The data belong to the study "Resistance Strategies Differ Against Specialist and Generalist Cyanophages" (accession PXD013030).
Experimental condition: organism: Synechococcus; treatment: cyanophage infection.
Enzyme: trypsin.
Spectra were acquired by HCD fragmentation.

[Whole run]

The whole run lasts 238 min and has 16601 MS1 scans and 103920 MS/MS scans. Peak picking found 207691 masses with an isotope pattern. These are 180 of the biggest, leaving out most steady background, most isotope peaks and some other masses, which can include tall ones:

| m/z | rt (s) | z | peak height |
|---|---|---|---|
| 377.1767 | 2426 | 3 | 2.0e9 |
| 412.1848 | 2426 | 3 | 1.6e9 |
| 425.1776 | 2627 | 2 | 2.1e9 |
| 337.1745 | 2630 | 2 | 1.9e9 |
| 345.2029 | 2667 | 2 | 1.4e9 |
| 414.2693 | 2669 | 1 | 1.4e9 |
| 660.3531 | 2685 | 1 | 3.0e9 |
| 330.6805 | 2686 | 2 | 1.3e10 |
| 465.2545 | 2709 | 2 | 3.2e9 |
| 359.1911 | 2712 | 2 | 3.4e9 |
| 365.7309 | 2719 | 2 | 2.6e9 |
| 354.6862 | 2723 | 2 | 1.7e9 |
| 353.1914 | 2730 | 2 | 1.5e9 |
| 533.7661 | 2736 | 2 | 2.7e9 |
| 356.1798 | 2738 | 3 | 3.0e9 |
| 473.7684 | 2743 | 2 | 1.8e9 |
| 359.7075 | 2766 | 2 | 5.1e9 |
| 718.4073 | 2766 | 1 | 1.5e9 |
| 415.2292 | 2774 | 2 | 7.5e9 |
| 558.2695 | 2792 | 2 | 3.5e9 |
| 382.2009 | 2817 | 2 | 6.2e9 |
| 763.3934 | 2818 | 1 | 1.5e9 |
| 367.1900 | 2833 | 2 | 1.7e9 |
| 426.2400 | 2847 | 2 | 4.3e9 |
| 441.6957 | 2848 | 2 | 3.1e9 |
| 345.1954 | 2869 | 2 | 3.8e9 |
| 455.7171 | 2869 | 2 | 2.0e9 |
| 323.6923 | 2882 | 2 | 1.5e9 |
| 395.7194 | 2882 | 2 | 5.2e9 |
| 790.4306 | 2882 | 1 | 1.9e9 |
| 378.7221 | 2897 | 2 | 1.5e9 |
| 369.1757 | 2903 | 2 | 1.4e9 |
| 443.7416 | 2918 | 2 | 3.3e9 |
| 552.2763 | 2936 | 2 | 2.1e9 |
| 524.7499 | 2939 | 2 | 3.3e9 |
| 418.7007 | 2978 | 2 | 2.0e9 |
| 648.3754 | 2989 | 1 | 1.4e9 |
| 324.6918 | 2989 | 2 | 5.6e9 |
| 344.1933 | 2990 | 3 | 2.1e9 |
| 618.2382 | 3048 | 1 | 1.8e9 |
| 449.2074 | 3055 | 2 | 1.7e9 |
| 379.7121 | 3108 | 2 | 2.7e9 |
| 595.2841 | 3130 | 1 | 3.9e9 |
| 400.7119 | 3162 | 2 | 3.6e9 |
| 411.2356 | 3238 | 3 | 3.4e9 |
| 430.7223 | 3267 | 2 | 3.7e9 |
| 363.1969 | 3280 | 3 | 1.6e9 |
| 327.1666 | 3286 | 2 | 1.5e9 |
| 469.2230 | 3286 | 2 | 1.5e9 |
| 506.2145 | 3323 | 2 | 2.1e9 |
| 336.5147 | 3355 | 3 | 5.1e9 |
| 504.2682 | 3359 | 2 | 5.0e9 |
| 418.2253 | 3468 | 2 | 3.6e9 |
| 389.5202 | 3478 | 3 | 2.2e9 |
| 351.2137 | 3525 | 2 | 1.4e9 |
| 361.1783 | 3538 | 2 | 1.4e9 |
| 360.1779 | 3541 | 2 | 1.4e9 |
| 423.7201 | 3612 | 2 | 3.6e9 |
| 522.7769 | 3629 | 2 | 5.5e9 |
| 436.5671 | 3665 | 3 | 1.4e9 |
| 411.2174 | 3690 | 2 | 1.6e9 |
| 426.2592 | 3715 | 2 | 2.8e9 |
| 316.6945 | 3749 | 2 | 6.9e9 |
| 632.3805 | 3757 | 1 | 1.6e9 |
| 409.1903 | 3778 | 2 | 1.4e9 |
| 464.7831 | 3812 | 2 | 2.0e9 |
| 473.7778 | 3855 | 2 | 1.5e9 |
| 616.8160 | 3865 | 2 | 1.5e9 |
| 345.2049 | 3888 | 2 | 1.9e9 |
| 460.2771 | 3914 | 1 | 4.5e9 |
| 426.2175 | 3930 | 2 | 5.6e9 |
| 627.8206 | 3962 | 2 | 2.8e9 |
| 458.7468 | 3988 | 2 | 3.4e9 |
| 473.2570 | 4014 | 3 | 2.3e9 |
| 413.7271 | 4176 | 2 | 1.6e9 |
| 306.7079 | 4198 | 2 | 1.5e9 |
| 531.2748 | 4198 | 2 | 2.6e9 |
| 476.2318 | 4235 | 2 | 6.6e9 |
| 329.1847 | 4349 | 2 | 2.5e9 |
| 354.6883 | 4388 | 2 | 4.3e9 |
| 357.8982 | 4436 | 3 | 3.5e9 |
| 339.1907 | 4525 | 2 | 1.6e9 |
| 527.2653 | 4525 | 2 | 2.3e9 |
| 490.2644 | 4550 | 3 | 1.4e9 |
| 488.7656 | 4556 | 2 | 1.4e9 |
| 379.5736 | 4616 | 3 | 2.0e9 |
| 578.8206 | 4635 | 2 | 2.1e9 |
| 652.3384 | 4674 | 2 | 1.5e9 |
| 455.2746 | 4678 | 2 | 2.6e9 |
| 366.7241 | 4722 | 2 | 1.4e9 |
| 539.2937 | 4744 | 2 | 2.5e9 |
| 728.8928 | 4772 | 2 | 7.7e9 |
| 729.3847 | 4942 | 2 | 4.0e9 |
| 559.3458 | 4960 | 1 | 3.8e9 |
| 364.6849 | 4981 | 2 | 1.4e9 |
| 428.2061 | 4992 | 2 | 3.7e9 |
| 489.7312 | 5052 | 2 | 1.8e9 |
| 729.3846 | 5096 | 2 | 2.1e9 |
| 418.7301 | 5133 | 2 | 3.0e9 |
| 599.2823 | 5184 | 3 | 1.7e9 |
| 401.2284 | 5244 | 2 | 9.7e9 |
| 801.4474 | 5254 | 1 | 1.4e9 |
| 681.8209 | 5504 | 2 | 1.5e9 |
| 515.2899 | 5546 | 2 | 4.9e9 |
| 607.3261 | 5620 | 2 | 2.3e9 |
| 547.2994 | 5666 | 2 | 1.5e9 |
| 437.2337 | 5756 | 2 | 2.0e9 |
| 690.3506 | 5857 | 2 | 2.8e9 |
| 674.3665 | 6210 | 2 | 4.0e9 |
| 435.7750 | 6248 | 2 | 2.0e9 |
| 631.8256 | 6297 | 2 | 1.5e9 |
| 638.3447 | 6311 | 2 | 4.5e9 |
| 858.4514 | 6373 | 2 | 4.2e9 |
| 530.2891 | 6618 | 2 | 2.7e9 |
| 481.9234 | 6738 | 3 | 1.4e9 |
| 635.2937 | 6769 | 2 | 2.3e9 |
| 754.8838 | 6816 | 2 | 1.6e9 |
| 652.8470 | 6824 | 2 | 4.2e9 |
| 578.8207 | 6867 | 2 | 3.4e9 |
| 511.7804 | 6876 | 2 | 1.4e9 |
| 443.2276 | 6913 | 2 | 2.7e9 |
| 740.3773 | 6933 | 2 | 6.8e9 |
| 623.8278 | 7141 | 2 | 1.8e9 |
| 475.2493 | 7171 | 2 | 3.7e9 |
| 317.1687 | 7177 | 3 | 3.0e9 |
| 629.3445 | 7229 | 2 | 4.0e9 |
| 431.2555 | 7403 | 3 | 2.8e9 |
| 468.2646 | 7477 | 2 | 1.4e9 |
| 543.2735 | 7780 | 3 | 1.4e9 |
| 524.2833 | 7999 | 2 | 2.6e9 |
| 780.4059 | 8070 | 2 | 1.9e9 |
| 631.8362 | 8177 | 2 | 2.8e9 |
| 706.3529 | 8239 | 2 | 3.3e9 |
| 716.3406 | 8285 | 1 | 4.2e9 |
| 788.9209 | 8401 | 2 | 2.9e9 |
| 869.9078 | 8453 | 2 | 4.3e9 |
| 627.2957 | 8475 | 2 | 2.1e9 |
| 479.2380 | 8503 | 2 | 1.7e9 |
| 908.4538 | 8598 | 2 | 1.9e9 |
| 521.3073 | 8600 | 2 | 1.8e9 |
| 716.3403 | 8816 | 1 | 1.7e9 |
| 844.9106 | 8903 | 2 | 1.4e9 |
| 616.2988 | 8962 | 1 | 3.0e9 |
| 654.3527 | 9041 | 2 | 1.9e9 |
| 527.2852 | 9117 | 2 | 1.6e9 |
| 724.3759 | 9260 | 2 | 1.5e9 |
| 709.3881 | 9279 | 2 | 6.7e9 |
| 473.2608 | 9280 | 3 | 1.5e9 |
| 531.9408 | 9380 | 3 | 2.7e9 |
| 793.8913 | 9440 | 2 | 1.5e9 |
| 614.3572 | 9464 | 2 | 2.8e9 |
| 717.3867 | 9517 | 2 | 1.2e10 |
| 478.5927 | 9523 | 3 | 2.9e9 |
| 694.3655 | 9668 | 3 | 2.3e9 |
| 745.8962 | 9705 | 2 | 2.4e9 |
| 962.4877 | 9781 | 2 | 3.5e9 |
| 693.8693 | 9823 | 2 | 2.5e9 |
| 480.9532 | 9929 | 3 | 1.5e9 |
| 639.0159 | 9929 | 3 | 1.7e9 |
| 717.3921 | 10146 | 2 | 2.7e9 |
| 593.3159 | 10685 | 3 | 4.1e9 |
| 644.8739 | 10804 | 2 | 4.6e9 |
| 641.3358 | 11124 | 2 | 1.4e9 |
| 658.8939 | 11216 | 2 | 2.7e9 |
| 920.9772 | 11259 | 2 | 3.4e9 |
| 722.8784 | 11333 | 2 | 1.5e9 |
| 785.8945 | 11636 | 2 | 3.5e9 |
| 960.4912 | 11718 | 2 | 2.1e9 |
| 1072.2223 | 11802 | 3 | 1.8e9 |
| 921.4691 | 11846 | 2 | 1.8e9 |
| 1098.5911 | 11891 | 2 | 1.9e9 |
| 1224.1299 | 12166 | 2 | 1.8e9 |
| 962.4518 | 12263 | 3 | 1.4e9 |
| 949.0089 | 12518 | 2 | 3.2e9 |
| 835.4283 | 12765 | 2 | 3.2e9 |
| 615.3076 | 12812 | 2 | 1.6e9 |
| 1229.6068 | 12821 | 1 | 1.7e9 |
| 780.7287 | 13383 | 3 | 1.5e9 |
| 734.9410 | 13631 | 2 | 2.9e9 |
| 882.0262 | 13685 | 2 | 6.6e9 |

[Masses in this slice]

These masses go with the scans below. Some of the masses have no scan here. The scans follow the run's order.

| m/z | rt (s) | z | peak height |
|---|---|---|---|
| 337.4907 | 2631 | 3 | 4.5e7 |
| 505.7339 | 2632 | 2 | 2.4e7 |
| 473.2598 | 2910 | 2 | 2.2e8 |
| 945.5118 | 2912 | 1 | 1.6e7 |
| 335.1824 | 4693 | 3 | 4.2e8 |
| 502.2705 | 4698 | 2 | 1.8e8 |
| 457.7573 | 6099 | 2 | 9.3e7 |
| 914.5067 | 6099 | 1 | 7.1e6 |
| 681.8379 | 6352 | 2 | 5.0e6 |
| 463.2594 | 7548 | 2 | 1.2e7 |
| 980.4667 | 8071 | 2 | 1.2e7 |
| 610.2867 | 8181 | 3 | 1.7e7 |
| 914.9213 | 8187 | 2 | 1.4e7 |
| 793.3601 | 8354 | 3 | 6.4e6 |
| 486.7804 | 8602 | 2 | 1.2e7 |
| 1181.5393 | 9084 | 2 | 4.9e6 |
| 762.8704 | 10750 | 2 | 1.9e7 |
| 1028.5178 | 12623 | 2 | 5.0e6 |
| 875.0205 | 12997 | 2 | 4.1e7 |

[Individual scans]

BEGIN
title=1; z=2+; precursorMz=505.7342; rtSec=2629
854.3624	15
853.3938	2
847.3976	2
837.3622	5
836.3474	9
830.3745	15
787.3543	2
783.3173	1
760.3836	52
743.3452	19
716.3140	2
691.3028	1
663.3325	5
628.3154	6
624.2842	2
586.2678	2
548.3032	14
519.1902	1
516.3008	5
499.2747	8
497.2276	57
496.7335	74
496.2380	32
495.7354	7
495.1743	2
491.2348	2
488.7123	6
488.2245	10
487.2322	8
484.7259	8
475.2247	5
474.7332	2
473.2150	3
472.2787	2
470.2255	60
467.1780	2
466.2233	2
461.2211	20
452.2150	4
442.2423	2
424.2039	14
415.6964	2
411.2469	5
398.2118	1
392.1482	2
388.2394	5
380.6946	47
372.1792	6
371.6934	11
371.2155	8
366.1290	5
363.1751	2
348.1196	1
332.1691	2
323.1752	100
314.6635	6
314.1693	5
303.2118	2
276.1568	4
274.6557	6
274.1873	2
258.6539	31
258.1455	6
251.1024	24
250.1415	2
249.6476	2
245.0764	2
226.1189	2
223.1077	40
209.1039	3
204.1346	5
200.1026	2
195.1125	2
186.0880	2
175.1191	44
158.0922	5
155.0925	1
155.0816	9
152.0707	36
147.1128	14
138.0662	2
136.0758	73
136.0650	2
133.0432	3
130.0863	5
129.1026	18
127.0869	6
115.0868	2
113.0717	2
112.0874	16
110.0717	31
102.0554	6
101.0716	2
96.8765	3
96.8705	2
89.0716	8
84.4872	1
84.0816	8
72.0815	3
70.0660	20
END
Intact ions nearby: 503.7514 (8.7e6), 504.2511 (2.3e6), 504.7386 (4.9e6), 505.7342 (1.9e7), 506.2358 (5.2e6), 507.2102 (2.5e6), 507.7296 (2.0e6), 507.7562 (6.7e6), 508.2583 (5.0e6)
Labelled peaks:
175.12 → y1
388.24 → y3
516.30 → y4
258.65 → y4++
323.18 → y5++
380.69 → y6++
847.40 → y7
424.20 → y7++
251.10 → b2
366.13 → b3
495.17 → b4
836.35 → b7
158.09 → y1-NH3
371.22 → y3-NH3
499.27 → y4-NH3
250.14 → y4-NH3++
628.32 → y5-NH3
314.17 → y5-H2O++
314.66 → y5-NH3++
743.35 → y6-NH3
372.18 → y6-NH3++
830.37 → y7-NH3
415.70 → y7-NH3++
348.12 → b3-H2O
223.11 → a2
467.18 → a4
496.73 → precursor-H2O++
497.23 → precursor-NH3++
186.09 → internal QG
245.08 → internal DE
101.07 → imm. Q
102.06 → imm. E
112.09 → imm. R-NH3
136.08 → imm. Y
Peptide: YSDEQGRR (0.90)

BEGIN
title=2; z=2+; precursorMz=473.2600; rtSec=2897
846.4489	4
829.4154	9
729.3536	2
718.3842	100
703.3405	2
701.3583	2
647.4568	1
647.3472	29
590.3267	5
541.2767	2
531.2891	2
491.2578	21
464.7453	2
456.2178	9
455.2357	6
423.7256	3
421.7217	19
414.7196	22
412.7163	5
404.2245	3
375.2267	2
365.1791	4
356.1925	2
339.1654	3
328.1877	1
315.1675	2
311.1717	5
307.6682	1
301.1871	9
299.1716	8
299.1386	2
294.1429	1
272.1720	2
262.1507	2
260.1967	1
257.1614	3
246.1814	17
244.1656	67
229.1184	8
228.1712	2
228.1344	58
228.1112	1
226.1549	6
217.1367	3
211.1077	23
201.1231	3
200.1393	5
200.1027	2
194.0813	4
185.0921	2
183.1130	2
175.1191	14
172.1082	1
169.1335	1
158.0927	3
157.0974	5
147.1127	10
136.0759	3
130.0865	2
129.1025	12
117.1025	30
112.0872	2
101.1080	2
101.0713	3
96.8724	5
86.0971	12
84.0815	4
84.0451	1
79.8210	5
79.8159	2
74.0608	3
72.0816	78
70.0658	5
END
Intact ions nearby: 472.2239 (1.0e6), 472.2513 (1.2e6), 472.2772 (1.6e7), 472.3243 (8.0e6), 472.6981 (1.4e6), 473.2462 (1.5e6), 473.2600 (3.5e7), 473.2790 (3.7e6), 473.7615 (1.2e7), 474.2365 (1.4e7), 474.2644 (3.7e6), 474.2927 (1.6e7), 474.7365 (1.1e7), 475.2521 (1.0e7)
Labelled peaks:
175.12 → y1
404.22 → y3
491.26 → y4
590.33 → y5
647.35 → y6
718.38 → y7
846.45 → y8
423.73 → y8++
228.13 → b2
299.17 → b3
356.19 → b4
158.09 → y1-NH3
701.36 → y7-NH3
829.42 → y8-NH3
414.72 → y8-H2O++
211.11 → b2-NH3
339.17 → b4-NH3
200.14 → a2
464.75 → precursor-NH3++
129.10 → internal GV-CO
157.10 → internal GV
172.11 → internal QA-CO
200.10 → internal QA
315.17 → internal AGVS
72.08 → imm. V
74.06 → imm. T
84.05 → imm. Q-NH3
101.07 → imm. Q
112.09 → imm. R-NH3
Peptide: VQAGVSTQR (0.99)

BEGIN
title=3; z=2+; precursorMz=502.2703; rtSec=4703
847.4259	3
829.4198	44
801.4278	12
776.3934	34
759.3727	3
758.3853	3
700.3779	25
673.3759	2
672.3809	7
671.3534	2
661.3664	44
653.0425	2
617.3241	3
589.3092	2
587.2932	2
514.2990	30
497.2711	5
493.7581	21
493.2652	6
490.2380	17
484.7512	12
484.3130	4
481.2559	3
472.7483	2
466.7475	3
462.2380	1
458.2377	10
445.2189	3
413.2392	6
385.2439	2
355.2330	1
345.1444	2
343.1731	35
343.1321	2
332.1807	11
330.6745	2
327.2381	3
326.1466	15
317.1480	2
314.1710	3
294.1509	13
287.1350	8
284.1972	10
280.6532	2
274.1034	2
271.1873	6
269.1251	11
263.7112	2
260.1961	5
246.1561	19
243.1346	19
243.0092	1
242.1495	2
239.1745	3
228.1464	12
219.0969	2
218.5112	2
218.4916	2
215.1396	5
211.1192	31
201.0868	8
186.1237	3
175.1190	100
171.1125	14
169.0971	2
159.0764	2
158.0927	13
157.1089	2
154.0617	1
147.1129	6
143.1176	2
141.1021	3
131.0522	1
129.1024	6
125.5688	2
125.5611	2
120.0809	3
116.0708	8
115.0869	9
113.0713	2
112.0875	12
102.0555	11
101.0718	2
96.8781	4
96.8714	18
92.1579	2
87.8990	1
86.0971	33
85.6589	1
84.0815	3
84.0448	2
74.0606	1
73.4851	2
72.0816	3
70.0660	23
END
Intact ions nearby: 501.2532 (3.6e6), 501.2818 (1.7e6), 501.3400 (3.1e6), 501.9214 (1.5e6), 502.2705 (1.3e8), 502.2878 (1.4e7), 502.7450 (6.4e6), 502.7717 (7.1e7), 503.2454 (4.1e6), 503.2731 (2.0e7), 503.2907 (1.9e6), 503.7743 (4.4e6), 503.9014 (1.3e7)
Labelled peaks:
175.12 → y1
514.30 → y4
661.37 → y5
776.39 → y6
466.75 → y7++
228.15 → b2
343.17 → b3
490.24 → b4
587.29 → b5
294.15 → b5++
700.38 → b6
829.42 → b7
157.11 → y1-H2O
158.09 → y1-NH3
287.14 → y2-NH3
497.27 → y4-NH3
758.39 → y6-H2O
759.37 → y6-NH3
458.24 → y7-NH3++
211.12 → b2-NH3
326.15 → b3-NH3
672.38 → a6
801.43 → a7
493.27 → precursor-H2O++
493.76 → precursor-NH3++
215.14 → internal LE-CO
243.13 → internal LE
70.07 → imm. P
84.04 → imm. E-H2O
86.10 → imm. L/I
102.06 → imm. E
112.09 → imm. R-NH3
120.08 → imm. F
Peptide: ARDFPLER (0.99)

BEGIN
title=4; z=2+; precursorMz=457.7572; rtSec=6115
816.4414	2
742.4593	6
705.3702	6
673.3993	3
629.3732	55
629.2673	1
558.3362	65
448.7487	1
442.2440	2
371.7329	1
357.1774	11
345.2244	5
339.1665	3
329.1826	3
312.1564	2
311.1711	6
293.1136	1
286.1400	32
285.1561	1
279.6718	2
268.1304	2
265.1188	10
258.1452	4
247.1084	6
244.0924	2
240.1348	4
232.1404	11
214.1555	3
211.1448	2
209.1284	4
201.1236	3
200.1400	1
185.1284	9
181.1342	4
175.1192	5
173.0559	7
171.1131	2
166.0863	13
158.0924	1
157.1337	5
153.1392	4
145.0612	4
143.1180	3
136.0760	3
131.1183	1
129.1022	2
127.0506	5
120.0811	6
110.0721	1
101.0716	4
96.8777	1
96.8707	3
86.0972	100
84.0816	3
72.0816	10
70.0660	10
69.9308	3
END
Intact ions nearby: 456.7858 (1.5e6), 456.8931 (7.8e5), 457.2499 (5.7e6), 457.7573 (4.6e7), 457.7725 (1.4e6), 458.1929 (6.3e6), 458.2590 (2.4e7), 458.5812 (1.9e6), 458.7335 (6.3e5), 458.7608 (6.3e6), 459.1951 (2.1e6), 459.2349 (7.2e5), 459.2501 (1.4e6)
Labelled peaks:
175.12 → y1
232.14 → y2
345.22 → y3
558.34 → y5
279.67 → y5++
629.37 → y6
742.46 → y7
371.73 → y7++
173.06 → b2
286.14 → b3
357.18 → b4
158.09 → y1-NH3
442.24 → y4-NH3
268.13 → b3-H2O
339.17 → b4-H2O
145.06 → a2
258.15 → a3
329.18 → a4
448.75 → precursor-H2O++
143.12 → internal AV-CO
157.13 → internal LA-CO
171.11 → internal AV
185.13 → internal LA
285.16 → internal AVN
72.08 → imm. V
86.10 → imm. L/I
Peptide: GDLAVNIGR (0.99)

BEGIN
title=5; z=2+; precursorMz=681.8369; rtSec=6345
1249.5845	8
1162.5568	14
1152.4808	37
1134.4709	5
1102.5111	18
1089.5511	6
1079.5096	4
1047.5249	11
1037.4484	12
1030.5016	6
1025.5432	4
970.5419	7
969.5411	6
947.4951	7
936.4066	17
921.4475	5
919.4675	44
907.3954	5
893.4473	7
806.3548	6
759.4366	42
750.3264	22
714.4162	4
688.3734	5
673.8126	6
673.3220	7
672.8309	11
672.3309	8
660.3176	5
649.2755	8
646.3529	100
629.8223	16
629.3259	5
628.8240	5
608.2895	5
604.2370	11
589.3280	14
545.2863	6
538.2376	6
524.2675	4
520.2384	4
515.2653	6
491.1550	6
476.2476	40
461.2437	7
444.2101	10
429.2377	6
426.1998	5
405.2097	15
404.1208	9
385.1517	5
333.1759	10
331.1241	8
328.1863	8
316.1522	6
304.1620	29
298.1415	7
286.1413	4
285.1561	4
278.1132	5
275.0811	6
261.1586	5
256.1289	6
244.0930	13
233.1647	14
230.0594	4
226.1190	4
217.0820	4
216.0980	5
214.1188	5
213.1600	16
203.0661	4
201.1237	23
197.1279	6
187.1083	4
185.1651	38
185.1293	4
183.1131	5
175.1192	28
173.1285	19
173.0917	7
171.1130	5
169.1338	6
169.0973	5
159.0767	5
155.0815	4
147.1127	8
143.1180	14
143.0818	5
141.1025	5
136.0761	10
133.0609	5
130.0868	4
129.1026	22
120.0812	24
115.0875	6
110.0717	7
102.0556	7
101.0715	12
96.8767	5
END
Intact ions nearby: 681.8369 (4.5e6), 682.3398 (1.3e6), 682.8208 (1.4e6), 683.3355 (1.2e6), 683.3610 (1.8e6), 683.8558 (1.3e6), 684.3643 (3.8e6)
Labelled peaks:
175.12 → y1
304.16 → y2
405.21 → y3
476.25 → y4
589.33 → y5
646.35 → y6
759.44 → y7
919.47 → y8
1047.52 → y9
524.27 → y9++
1162.56 → y10
1249.58 → y11
201.12 → b2
316.15 → b3
444.21 → b4
604.24 → b5
629.33 → y6-NH3
1030.50 → y9-NH3
515.27 → y9-H2O++
183.11 → b2-H2O
298.14 → b3-H2O
426.20 → b4-H2O
173.13 → a2
672.83 → precursor-H2O++
673.32 → precursor-NH3++
143.12 → internal IG-CO
155.08 → internal AT-H2O
171.11 → internal IG
173.09 → internal AT
185.13 → internal IA
203.07 → internal SD
216.10 → internal DQ-CO
244.09 → internal DQ
331.12 → internal SDQ
404.12 → internal DQC[Carbamidomethyl]
491.16 → internal SDQC[Carbamidomethyl]
101.07 → imm. Q
102.06 → imm. E
Peptide: LSDQC[Carbamidomethyl]IGIATER (0.99)

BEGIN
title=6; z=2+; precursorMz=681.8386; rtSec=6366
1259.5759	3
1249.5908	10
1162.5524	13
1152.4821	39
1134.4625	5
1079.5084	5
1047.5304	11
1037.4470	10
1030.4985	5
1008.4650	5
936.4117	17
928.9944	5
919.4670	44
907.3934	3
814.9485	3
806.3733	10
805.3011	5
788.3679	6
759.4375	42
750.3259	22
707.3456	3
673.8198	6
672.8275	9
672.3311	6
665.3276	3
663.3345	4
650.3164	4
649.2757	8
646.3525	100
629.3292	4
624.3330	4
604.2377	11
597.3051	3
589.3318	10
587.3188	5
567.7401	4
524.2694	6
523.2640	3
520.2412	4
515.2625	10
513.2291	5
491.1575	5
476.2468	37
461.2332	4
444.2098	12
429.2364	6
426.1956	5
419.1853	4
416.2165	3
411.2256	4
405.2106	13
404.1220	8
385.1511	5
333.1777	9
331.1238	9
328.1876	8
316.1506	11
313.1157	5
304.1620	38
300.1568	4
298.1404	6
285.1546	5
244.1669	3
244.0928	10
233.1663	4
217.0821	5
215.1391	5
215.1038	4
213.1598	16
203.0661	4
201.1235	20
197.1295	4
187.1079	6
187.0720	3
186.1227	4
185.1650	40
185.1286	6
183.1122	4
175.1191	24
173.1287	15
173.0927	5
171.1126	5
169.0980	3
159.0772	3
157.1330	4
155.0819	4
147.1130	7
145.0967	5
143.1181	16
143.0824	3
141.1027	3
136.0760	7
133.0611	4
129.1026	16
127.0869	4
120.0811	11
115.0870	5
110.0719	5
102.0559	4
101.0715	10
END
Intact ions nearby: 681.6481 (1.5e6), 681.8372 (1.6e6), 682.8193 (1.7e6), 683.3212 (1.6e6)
Same precursor as scan 5 and at about the same time. The peaks in common include scan 5's y5, y6, y7, y8, y9, y9++, y10 and y11.
Labelled peaks:
175.12 → y1
304.16 → y2
405.21 → y3
476.25 → y4
589.33 → y5
646.35 → y6
759.44 → y7
919.47 → y8
1047.53 → y9
524.27 → y9++
1162.55 → y10
1249.59 → y11
201.12 → b2
316.15 → b3
444.21 → b4
604.24 → b5
629.33 → y6-NH3
1030.50 → y9-NH3
515.26 → y9-H2O++
183.11 → b2-H2O
298.14 → b3-H2O
426.20 → b4-H2O
173.13 → a2
416.22 → a4
672.83 → precursor-H2O++
143.12 → internal IG-CO
145.10 → internal AT-CO
155.08 → internal AT-H2O
157.13 → internal IA-CO
171.11 → internal IG
173.09 → internal AT
185.13 → internal IA
203.07 → internal SD
244.09 → internal DQ
313.12 → internal SDQ-H2O
331.12 → internal SDQ
404.12 → internal DQC[Carbamidomethyl]
491.16 → internal SDQC[Carbamidomethyl]
101.07 → imm. Q
102.06 → imm. E
Peptide: LSDQC[Carbamidomethyl]IGIATER (0.99)

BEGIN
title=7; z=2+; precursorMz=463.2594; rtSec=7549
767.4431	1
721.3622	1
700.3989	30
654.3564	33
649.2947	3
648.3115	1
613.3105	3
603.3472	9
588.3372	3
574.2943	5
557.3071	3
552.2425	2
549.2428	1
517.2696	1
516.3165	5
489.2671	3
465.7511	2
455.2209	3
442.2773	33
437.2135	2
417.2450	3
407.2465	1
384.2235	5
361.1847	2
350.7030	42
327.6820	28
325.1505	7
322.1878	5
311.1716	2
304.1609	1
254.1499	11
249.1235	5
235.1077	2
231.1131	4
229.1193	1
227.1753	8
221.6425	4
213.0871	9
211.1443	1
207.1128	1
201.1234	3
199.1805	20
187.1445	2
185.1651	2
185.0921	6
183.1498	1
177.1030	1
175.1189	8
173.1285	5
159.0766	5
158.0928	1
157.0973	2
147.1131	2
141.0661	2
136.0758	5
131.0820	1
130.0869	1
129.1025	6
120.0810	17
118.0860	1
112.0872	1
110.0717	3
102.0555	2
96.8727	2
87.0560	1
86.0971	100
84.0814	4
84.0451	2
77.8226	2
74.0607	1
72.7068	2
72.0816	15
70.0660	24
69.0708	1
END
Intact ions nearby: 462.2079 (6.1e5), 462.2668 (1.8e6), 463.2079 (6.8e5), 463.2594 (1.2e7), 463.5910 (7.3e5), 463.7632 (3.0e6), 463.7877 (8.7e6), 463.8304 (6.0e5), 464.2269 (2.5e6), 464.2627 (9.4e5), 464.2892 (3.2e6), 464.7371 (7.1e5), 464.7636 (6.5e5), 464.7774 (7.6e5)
Labelled peaks:
175.12 → y1
442.28 → y4
221.64 → y4++
557.31 → y5
654.36 → y6
327.68 → y6++
767.44 → y7
384.22 → y7++
159.08 → b2
158.09 → y1-NH3
141.07 → b2-H2O
254.15 → b3-H2O
131.08 → a2
173.13 → internal SL-CO
183.15 → internal LP-CO
185.09 → internal PD-CO
201.12 → internal SL
211.14 → internal LP
213.09 → internal PD
70.07 → imm. P
86.10 → imm. L/I
112.09 → imm. R-NH3
Peptide: ASLPDPLGR (0.98)

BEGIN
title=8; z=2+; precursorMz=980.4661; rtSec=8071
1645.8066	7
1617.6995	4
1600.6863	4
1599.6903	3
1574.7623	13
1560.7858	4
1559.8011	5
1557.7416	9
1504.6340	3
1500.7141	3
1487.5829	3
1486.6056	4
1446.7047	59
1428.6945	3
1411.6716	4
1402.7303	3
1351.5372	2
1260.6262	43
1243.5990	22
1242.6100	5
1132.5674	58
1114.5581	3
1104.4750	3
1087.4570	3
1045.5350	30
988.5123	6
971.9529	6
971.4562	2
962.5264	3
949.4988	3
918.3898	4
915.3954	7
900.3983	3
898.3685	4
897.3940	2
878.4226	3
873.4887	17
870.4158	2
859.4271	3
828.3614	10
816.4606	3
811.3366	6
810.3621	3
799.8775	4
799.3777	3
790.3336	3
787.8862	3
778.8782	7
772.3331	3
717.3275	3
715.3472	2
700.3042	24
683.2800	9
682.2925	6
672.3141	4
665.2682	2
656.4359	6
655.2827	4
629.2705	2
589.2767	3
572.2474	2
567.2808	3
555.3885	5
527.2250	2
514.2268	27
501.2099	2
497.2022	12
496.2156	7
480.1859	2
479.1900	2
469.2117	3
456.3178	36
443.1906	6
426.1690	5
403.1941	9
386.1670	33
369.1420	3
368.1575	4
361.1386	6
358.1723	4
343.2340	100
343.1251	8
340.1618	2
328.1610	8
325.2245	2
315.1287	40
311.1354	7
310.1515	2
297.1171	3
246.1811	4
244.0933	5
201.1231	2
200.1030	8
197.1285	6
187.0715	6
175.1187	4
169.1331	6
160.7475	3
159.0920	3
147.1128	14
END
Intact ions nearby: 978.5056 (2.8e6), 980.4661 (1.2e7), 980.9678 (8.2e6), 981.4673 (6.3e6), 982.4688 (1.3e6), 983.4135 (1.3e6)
Labelled peaks:
147.11 → y1
246.18 → y2
343.23 → y3
456.32 → y4
555.39 → y5
656.44 → y6
816.46 → y7
873.49 → y8
988.51 → y9
1045.54 → y10
1132.57 → y11
1260.63 → y12
1446.70 → y13
1574.76 → y14
787.89 → y14++
1645.81 → y15
187.07 → b2
315.13 → b3
386.17 → b4
514.23 → b5
700.30 → b6
828.36 → b7
915.40 → b8
1617.70 → b15
325.22 → y3-H2O
1114.56 → y11-H2O
1242.61 → y12-H2O
1243.60 → y12-NH3
1428.69 → y13-H2O
715.35 → y13-NH3++
1557.74 → y14-NH3
778.88 → y14-H2O++
878.42 → y16-H2O++
297.12 → b3-H2O
368.16 → b4-H2O
369.14 → b4-NH3
496.22 → b5-H2O
497.20 → b5-NH3
682.29 → b6-H2O
683.28 → b6-NH3
811.34 → b7-NH3
898.37 → b8-NH3
1486.61 → b14-H2O
1487.58 → b14-NH3
1599.69 → b15-H2O
358.17 → a4
672.31 → a6
971.46 → precursor-H2O++
971.95 → precursor-NH3++
169.13 → internal PV-CO
197.13 → internal PV
200.10 → internal QA
201.12 → internal TV
244.09 → internal DQ
328.16 → internal QAQ
443.19 → internal DQAQ
159.09 → imm. W
1600.69 → b15-H2O isotope
Peptide: ADQAQWQSGDGC[Carbamidomethyl]TVLPVK (0.99)

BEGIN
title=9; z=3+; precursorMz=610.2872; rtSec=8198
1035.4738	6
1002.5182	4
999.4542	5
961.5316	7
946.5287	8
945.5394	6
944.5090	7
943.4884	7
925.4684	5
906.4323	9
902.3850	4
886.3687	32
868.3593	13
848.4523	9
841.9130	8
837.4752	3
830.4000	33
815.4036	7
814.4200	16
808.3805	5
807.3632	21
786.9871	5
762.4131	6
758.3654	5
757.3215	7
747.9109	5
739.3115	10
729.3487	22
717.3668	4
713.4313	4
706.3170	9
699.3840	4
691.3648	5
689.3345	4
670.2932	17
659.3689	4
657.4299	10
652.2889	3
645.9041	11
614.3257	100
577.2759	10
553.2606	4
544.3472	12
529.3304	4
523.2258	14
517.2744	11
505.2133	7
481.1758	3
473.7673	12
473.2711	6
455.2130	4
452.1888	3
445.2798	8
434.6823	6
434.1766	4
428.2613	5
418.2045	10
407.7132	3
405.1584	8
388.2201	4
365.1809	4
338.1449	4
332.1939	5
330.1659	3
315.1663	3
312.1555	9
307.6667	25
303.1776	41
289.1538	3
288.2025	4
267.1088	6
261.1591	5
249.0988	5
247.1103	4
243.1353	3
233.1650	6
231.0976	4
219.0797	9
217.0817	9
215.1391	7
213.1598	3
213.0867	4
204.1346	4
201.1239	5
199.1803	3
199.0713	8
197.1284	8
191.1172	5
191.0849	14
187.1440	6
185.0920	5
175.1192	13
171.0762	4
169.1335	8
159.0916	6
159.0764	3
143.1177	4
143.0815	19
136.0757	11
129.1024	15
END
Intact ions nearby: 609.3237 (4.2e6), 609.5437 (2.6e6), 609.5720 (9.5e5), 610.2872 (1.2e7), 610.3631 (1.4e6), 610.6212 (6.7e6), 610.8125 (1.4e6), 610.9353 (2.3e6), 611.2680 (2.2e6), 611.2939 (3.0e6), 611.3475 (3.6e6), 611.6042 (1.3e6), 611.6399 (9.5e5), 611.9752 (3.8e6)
Labelled peaks:
175.12 → y1
303.18 → y2
418.20 → y3
517.27 → y4
614.33 → y5
307.67 → y5++
729.35 → y6
365.18 → y6++
830.40 → y7
943.49 → y8
689.33 → y12++
267.11 → b2
338.14 → b3
452.19 → b4
523.23 → b5
670.29 → b6
757.32 → b7
886.37 → b8
999.45 → b9
925.47 → y8-H2O
249.10 → b2-H2O
434.18 → b4-H2O
505.21 → b5-H2O
652.29 → b6-H2O
739.31 → b7-H2O
868.36 → b8-H2O
434.68 → b8-H2O++
169.13 → internal PV-CO
185.09 → internal DP-CO
187.14 → internal LT-CO
197.13 → internal PV
199.07 → internal SE-H2O
213.09 → internal DP
215.14 → internal LT
217.08 → internal SE
243.14 → internal EL
312.16 → internal DPV
330.17 → internal SEL
Peptide: EHANAFSELTDPVDQR (0.99)

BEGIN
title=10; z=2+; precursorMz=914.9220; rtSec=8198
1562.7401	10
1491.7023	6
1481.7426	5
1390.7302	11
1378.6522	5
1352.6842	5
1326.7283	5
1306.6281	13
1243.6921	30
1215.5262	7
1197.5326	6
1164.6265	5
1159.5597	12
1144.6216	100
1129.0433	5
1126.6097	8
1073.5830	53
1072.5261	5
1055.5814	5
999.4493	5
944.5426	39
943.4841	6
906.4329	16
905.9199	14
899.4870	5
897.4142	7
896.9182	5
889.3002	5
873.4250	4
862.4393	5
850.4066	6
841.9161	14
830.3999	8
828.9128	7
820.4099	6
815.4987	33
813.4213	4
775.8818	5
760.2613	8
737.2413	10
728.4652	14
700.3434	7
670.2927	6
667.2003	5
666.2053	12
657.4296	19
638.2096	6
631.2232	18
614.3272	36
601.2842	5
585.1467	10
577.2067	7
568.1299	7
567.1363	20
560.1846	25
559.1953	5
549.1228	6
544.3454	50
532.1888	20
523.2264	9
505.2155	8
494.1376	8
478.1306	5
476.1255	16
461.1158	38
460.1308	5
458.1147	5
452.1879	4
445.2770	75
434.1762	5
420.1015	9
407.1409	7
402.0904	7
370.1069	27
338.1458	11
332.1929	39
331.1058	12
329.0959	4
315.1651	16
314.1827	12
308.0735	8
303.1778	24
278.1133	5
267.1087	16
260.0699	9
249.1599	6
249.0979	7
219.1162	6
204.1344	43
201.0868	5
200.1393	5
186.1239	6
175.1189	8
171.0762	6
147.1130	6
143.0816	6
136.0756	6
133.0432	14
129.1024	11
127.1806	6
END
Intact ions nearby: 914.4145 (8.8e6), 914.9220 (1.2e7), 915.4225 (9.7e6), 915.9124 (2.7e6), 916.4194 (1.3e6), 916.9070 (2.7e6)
Same neutral mass as scan 9, at another charge and at about the same time. The peaks in common include that scan's b5, b6, b9, y1, y2, y5, y7 and y8.
Labelled peaks:
175.12 → y1
303.18 → y2
614.33 → y5
830.40 → y7
943.48 → y8
1072.53 → y9
1159.56 → y10
1306.63 → y11
1491.70 → y13
1562.74 → y14
850.41 → y15++
267.11 → b2
338.15 → b3
452.19 → b4
523.23 → b5
670.29 → b6
999.45 → b9
1215.53 → b11
249.10 → b2-H2O
434.18 → b4-H2O
505.22 → b5-H2O
905.92 → precursor-H2O++
Peptide: EHANAFSELTDPVDQR (0.90)

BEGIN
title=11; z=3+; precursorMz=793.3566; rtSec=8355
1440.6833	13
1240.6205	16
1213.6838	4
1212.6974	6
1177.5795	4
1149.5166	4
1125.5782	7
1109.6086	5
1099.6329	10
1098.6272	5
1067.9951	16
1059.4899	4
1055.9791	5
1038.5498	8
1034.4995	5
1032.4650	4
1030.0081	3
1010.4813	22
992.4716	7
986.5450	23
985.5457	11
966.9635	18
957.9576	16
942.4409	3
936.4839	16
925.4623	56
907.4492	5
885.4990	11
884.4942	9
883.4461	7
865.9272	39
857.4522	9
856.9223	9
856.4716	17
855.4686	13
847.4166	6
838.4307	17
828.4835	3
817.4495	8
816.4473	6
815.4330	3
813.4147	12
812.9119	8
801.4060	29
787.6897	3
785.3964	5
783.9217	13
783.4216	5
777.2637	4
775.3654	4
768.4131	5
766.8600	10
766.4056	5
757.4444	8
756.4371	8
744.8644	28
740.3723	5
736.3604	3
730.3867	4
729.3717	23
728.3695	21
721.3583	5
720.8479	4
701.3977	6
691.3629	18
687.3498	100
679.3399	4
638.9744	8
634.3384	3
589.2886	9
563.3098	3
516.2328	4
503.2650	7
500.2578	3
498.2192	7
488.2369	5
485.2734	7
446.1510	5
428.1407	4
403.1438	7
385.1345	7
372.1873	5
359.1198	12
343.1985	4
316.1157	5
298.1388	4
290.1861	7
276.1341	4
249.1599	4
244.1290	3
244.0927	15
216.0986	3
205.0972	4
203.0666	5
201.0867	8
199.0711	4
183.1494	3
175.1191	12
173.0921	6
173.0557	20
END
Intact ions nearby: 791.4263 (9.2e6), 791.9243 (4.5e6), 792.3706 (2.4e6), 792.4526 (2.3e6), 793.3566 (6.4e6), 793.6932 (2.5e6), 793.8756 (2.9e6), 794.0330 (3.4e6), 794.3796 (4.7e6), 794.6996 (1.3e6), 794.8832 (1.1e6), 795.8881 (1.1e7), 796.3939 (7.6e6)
Labelled peaks:
175.12 → y1
721.36 → y6
503.27 → y8++
1177.58 → y10
589.29 → y10++
687.35 → y12++
744.86 → y13++
801.41 → y14++
865.93 → y15++
966.96 → y16++
1010.48 → y17++
1068.00 → y18++
173.06 → b2
244.09 → b3
359.12 → b4
446.15 → b5
777.26 → b7
856.92 → y15-H2O++
957.96 → y16-H2O++
1059.49 → y18-NH3++
428.14 → b5-H2O
216.10 → a3
787.69 → precursor-NH3+++
Peptide: DGADSW[Oxidation]EIDPVGDRQPSNFTR (0.90)

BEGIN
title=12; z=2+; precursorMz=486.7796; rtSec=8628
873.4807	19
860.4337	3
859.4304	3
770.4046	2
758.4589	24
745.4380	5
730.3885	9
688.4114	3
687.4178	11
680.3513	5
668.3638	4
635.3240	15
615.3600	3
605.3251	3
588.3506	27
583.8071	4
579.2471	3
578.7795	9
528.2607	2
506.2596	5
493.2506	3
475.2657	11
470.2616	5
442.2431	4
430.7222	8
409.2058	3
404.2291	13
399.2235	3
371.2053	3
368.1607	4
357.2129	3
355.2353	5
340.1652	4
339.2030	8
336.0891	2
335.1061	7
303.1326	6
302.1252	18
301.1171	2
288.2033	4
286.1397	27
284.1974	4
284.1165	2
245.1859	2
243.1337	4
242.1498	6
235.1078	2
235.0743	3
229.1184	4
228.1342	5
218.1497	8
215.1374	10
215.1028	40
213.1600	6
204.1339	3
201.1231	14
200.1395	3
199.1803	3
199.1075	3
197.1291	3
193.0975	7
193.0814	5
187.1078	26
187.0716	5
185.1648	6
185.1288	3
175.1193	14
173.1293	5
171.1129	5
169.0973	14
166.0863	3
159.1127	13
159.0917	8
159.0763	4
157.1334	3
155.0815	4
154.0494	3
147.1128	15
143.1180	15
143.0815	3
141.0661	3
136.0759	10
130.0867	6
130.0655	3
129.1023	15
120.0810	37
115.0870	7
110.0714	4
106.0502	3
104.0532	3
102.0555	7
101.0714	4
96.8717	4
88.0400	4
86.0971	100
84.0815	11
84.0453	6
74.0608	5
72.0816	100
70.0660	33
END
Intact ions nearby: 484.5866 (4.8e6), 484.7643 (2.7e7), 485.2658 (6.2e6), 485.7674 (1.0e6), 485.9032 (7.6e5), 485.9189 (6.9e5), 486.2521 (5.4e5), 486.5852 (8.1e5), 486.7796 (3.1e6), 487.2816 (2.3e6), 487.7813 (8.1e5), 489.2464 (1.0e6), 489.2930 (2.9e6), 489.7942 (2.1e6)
Labelled peaks:
147.11 → y1
218.15 → y2
404.23 → y3
475.27 → y4
588.35 → y5
687.42 → y6
758.46 → y7
873.48 → y8
215.10 → b2
286.14 → b3
129.10 → y1-H2O
130.09 → y1-NH3
200.14 → y2-H2O
201.12 → y2-NH3
187.11 → a2
143.12 → internal AV-CO
157.13 → internal LA-CO
159.08 → internal DA-CO
171.11 → internal AV
185.13 → internal LA
185.16 → internal VL-CO
187.07 → internal DA
213.16 → internal VL
284.20 → internal AVL
355.24 → internal AVLA
371.21 → internal LAW
399.22 → internal DAVL
442.24 → internal LAWA
72.08 → imm. V
84.08 → imm. K-NH3
86.10 → imm. L/I
88.04 → imm. D
159.09 → imm. W
Peptide: VDAVLAWAK (0.99)

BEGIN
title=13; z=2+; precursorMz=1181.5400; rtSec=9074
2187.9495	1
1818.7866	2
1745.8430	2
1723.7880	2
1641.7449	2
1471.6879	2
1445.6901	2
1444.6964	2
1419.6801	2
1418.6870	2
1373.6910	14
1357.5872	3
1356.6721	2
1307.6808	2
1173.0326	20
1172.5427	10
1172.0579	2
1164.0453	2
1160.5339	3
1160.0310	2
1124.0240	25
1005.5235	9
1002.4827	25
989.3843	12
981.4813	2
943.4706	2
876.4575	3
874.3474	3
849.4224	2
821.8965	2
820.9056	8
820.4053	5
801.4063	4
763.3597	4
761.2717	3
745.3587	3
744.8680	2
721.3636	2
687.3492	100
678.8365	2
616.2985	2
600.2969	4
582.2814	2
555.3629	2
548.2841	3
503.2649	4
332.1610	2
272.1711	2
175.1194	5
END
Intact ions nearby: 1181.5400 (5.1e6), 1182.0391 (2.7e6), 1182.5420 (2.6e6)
Relative to scan 11, the neutral mass is about 15.98 Da lighter. The peaks in common include scan 11's y1, y6, y12++, y13++ and y14++. Shifted by that mass, divided by the ion's charge: that scan's b7 to 761.27, y17++ to 1002.48.
Labelled peaks:
175.12 → y1
721.36 → y6
849.42 → y7
1005.52 → y8
1373.69 → y12
687.35 → y12++
744.87 → y13++
801.41 → y14++
1002.48 → y17++
1124.02 → y20++
761.27 → b7
989.38 → b9
2187.95 → b20
1356.67 → y12-NH3
678.84 → y12-NH3++
1471.69 → y13-NH3
1172.54 → precursor-H2O++
1173.03 → precursor-NH3++
Peptide: DGADSWEIDPVGDRQPSNFTR (0.90)

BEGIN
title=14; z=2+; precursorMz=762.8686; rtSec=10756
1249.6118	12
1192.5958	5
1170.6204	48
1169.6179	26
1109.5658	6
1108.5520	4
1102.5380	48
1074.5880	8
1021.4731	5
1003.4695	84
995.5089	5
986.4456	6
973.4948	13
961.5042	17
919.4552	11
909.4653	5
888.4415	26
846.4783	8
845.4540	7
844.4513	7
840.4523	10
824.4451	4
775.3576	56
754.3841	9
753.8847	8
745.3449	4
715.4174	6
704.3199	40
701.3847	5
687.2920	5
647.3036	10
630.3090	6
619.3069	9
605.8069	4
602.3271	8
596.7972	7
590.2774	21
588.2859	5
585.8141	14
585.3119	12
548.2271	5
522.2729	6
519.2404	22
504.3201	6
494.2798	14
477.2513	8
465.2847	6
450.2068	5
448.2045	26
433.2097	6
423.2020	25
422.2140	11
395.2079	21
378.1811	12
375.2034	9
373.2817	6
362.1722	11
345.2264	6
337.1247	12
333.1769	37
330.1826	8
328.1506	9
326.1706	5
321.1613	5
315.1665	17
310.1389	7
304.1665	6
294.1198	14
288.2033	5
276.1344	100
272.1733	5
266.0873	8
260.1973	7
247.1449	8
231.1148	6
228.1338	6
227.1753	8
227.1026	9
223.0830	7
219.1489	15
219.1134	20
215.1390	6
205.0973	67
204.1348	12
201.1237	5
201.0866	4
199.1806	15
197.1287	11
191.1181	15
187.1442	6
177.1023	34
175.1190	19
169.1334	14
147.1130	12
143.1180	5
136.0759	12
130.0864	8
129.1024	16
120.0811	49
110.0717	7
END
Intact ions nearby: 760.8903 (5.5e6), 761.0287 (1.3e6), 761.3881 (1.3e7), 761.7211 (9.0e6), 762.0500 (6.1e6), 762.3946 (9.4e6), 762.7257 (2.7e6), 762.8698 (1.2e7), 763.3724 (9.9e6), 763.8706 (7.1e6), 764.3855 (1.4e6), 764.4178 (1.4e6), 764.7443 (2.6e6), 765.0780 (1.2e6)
Labelled peaks: nothing assigned
Peptide: unidentified

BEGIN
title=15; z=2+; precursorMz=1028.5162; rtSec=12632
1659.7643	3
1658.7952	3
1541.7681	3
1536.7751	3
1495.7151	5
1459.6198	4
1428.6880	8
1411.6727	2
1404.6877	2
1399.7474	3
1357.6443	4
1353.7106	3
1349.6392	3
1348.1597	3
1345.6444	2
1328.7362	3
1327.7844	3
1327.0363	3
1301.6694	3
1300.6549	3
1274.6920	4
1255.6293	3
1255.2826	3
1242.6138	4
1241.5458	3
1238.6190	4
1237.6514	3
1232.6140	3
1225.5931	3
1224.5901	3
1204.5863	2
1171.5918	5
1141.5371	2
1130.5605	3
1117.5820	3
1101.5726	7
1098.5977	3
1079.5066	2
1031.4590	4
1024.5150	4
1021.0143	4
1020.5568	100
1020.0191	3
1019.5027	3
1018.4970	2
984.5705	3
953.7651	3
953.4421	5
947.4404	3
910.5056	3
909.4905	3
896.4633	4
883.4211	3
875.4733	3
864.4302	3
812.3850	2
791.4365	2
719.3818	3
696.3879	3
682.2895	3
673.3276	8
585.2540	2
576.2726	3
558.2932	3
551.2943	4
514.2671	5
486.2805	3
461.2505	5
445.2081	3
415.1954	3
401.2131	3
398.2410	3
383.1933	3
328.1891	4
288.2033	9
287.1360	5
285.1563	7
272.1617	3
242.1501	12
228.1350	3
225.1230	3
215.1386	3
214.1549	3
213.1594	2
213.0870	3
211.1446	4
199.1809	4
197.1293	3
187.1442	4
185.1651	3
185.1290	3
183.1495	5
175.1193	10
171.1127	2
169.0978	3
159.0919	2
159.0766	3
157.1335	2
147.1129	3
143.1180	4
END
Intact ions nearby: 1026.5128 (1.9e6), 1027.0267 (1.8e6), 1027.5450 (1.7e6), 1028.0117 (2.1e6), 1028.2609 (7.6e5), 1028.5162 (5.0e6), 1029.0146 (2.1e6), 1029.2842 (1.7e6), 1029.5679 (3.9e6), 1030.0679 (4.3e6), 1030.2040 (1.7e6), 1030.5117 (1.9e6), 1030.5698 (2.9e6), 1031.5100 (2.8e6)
Labelled peaks:
175.12 → y1
288.20 → y2
696.39 → y6
896.46 → y8
1024.52 → y9
1171.59 → y10
1242.61 → y11
1357.64 → y12
1428.69 → y13
1541.77 → y14
864.43 → y15++
213.16 → b2
328.19 → b3
514.27 → b4
1224.59 → y11-H2O
1225.59 → y11-NH3
1411.67 → y13-NH3
185.17 → a2
1019.50 → precursor-NH3++
159.09 → imm. W
Peptide: IVDWIADAFQAEHGVDLR with an M+1 precursor (0.99)

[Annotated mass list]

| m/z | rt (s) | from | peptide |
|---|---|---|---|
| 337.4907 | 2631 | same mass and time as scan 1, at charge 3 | YSDEQGRR |
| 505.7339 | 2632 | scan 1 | YSDEQGRR |
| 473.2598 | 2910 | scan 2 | VQAGVSTQR |
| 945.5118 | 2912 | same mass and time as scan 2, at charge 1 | VQAGVSTQR |
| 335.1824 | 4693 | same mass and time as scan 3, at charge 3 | ARDFPLER |
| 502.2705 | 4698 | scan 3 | ARDFPLER |
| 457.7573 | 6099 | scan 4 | GDLAVNIGR |
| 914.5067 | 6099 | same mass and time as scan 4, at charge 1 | GDLAVNIGR |
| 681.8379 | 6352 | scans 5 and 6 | LSDQC[Carbamidomethyl]IGIATER |
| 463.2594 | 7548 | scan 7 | ASLPDPLGR |
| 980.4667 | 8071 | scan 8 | ADQAQWQSGDGC[Carbamidomethyl]TVLPVK |
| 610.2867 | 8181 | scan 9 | EHANAFSELTDPVDQR |
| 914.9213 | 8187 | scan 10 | EHANAFSELTDPVDQR |
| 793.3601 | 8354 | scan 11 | DGADSW[Oxidation]EIDPVGDRQPSNFTR |
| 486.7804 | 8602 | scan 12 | VDAVLAWAK |
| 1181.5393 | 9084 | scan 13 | DGADSWEIDPVGDRQPSNFTR |
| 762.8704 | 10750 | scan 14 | unassigned |
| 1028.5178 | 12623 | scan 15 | IVDWIADAFQAEHGVDLR with an M+1 precursor |
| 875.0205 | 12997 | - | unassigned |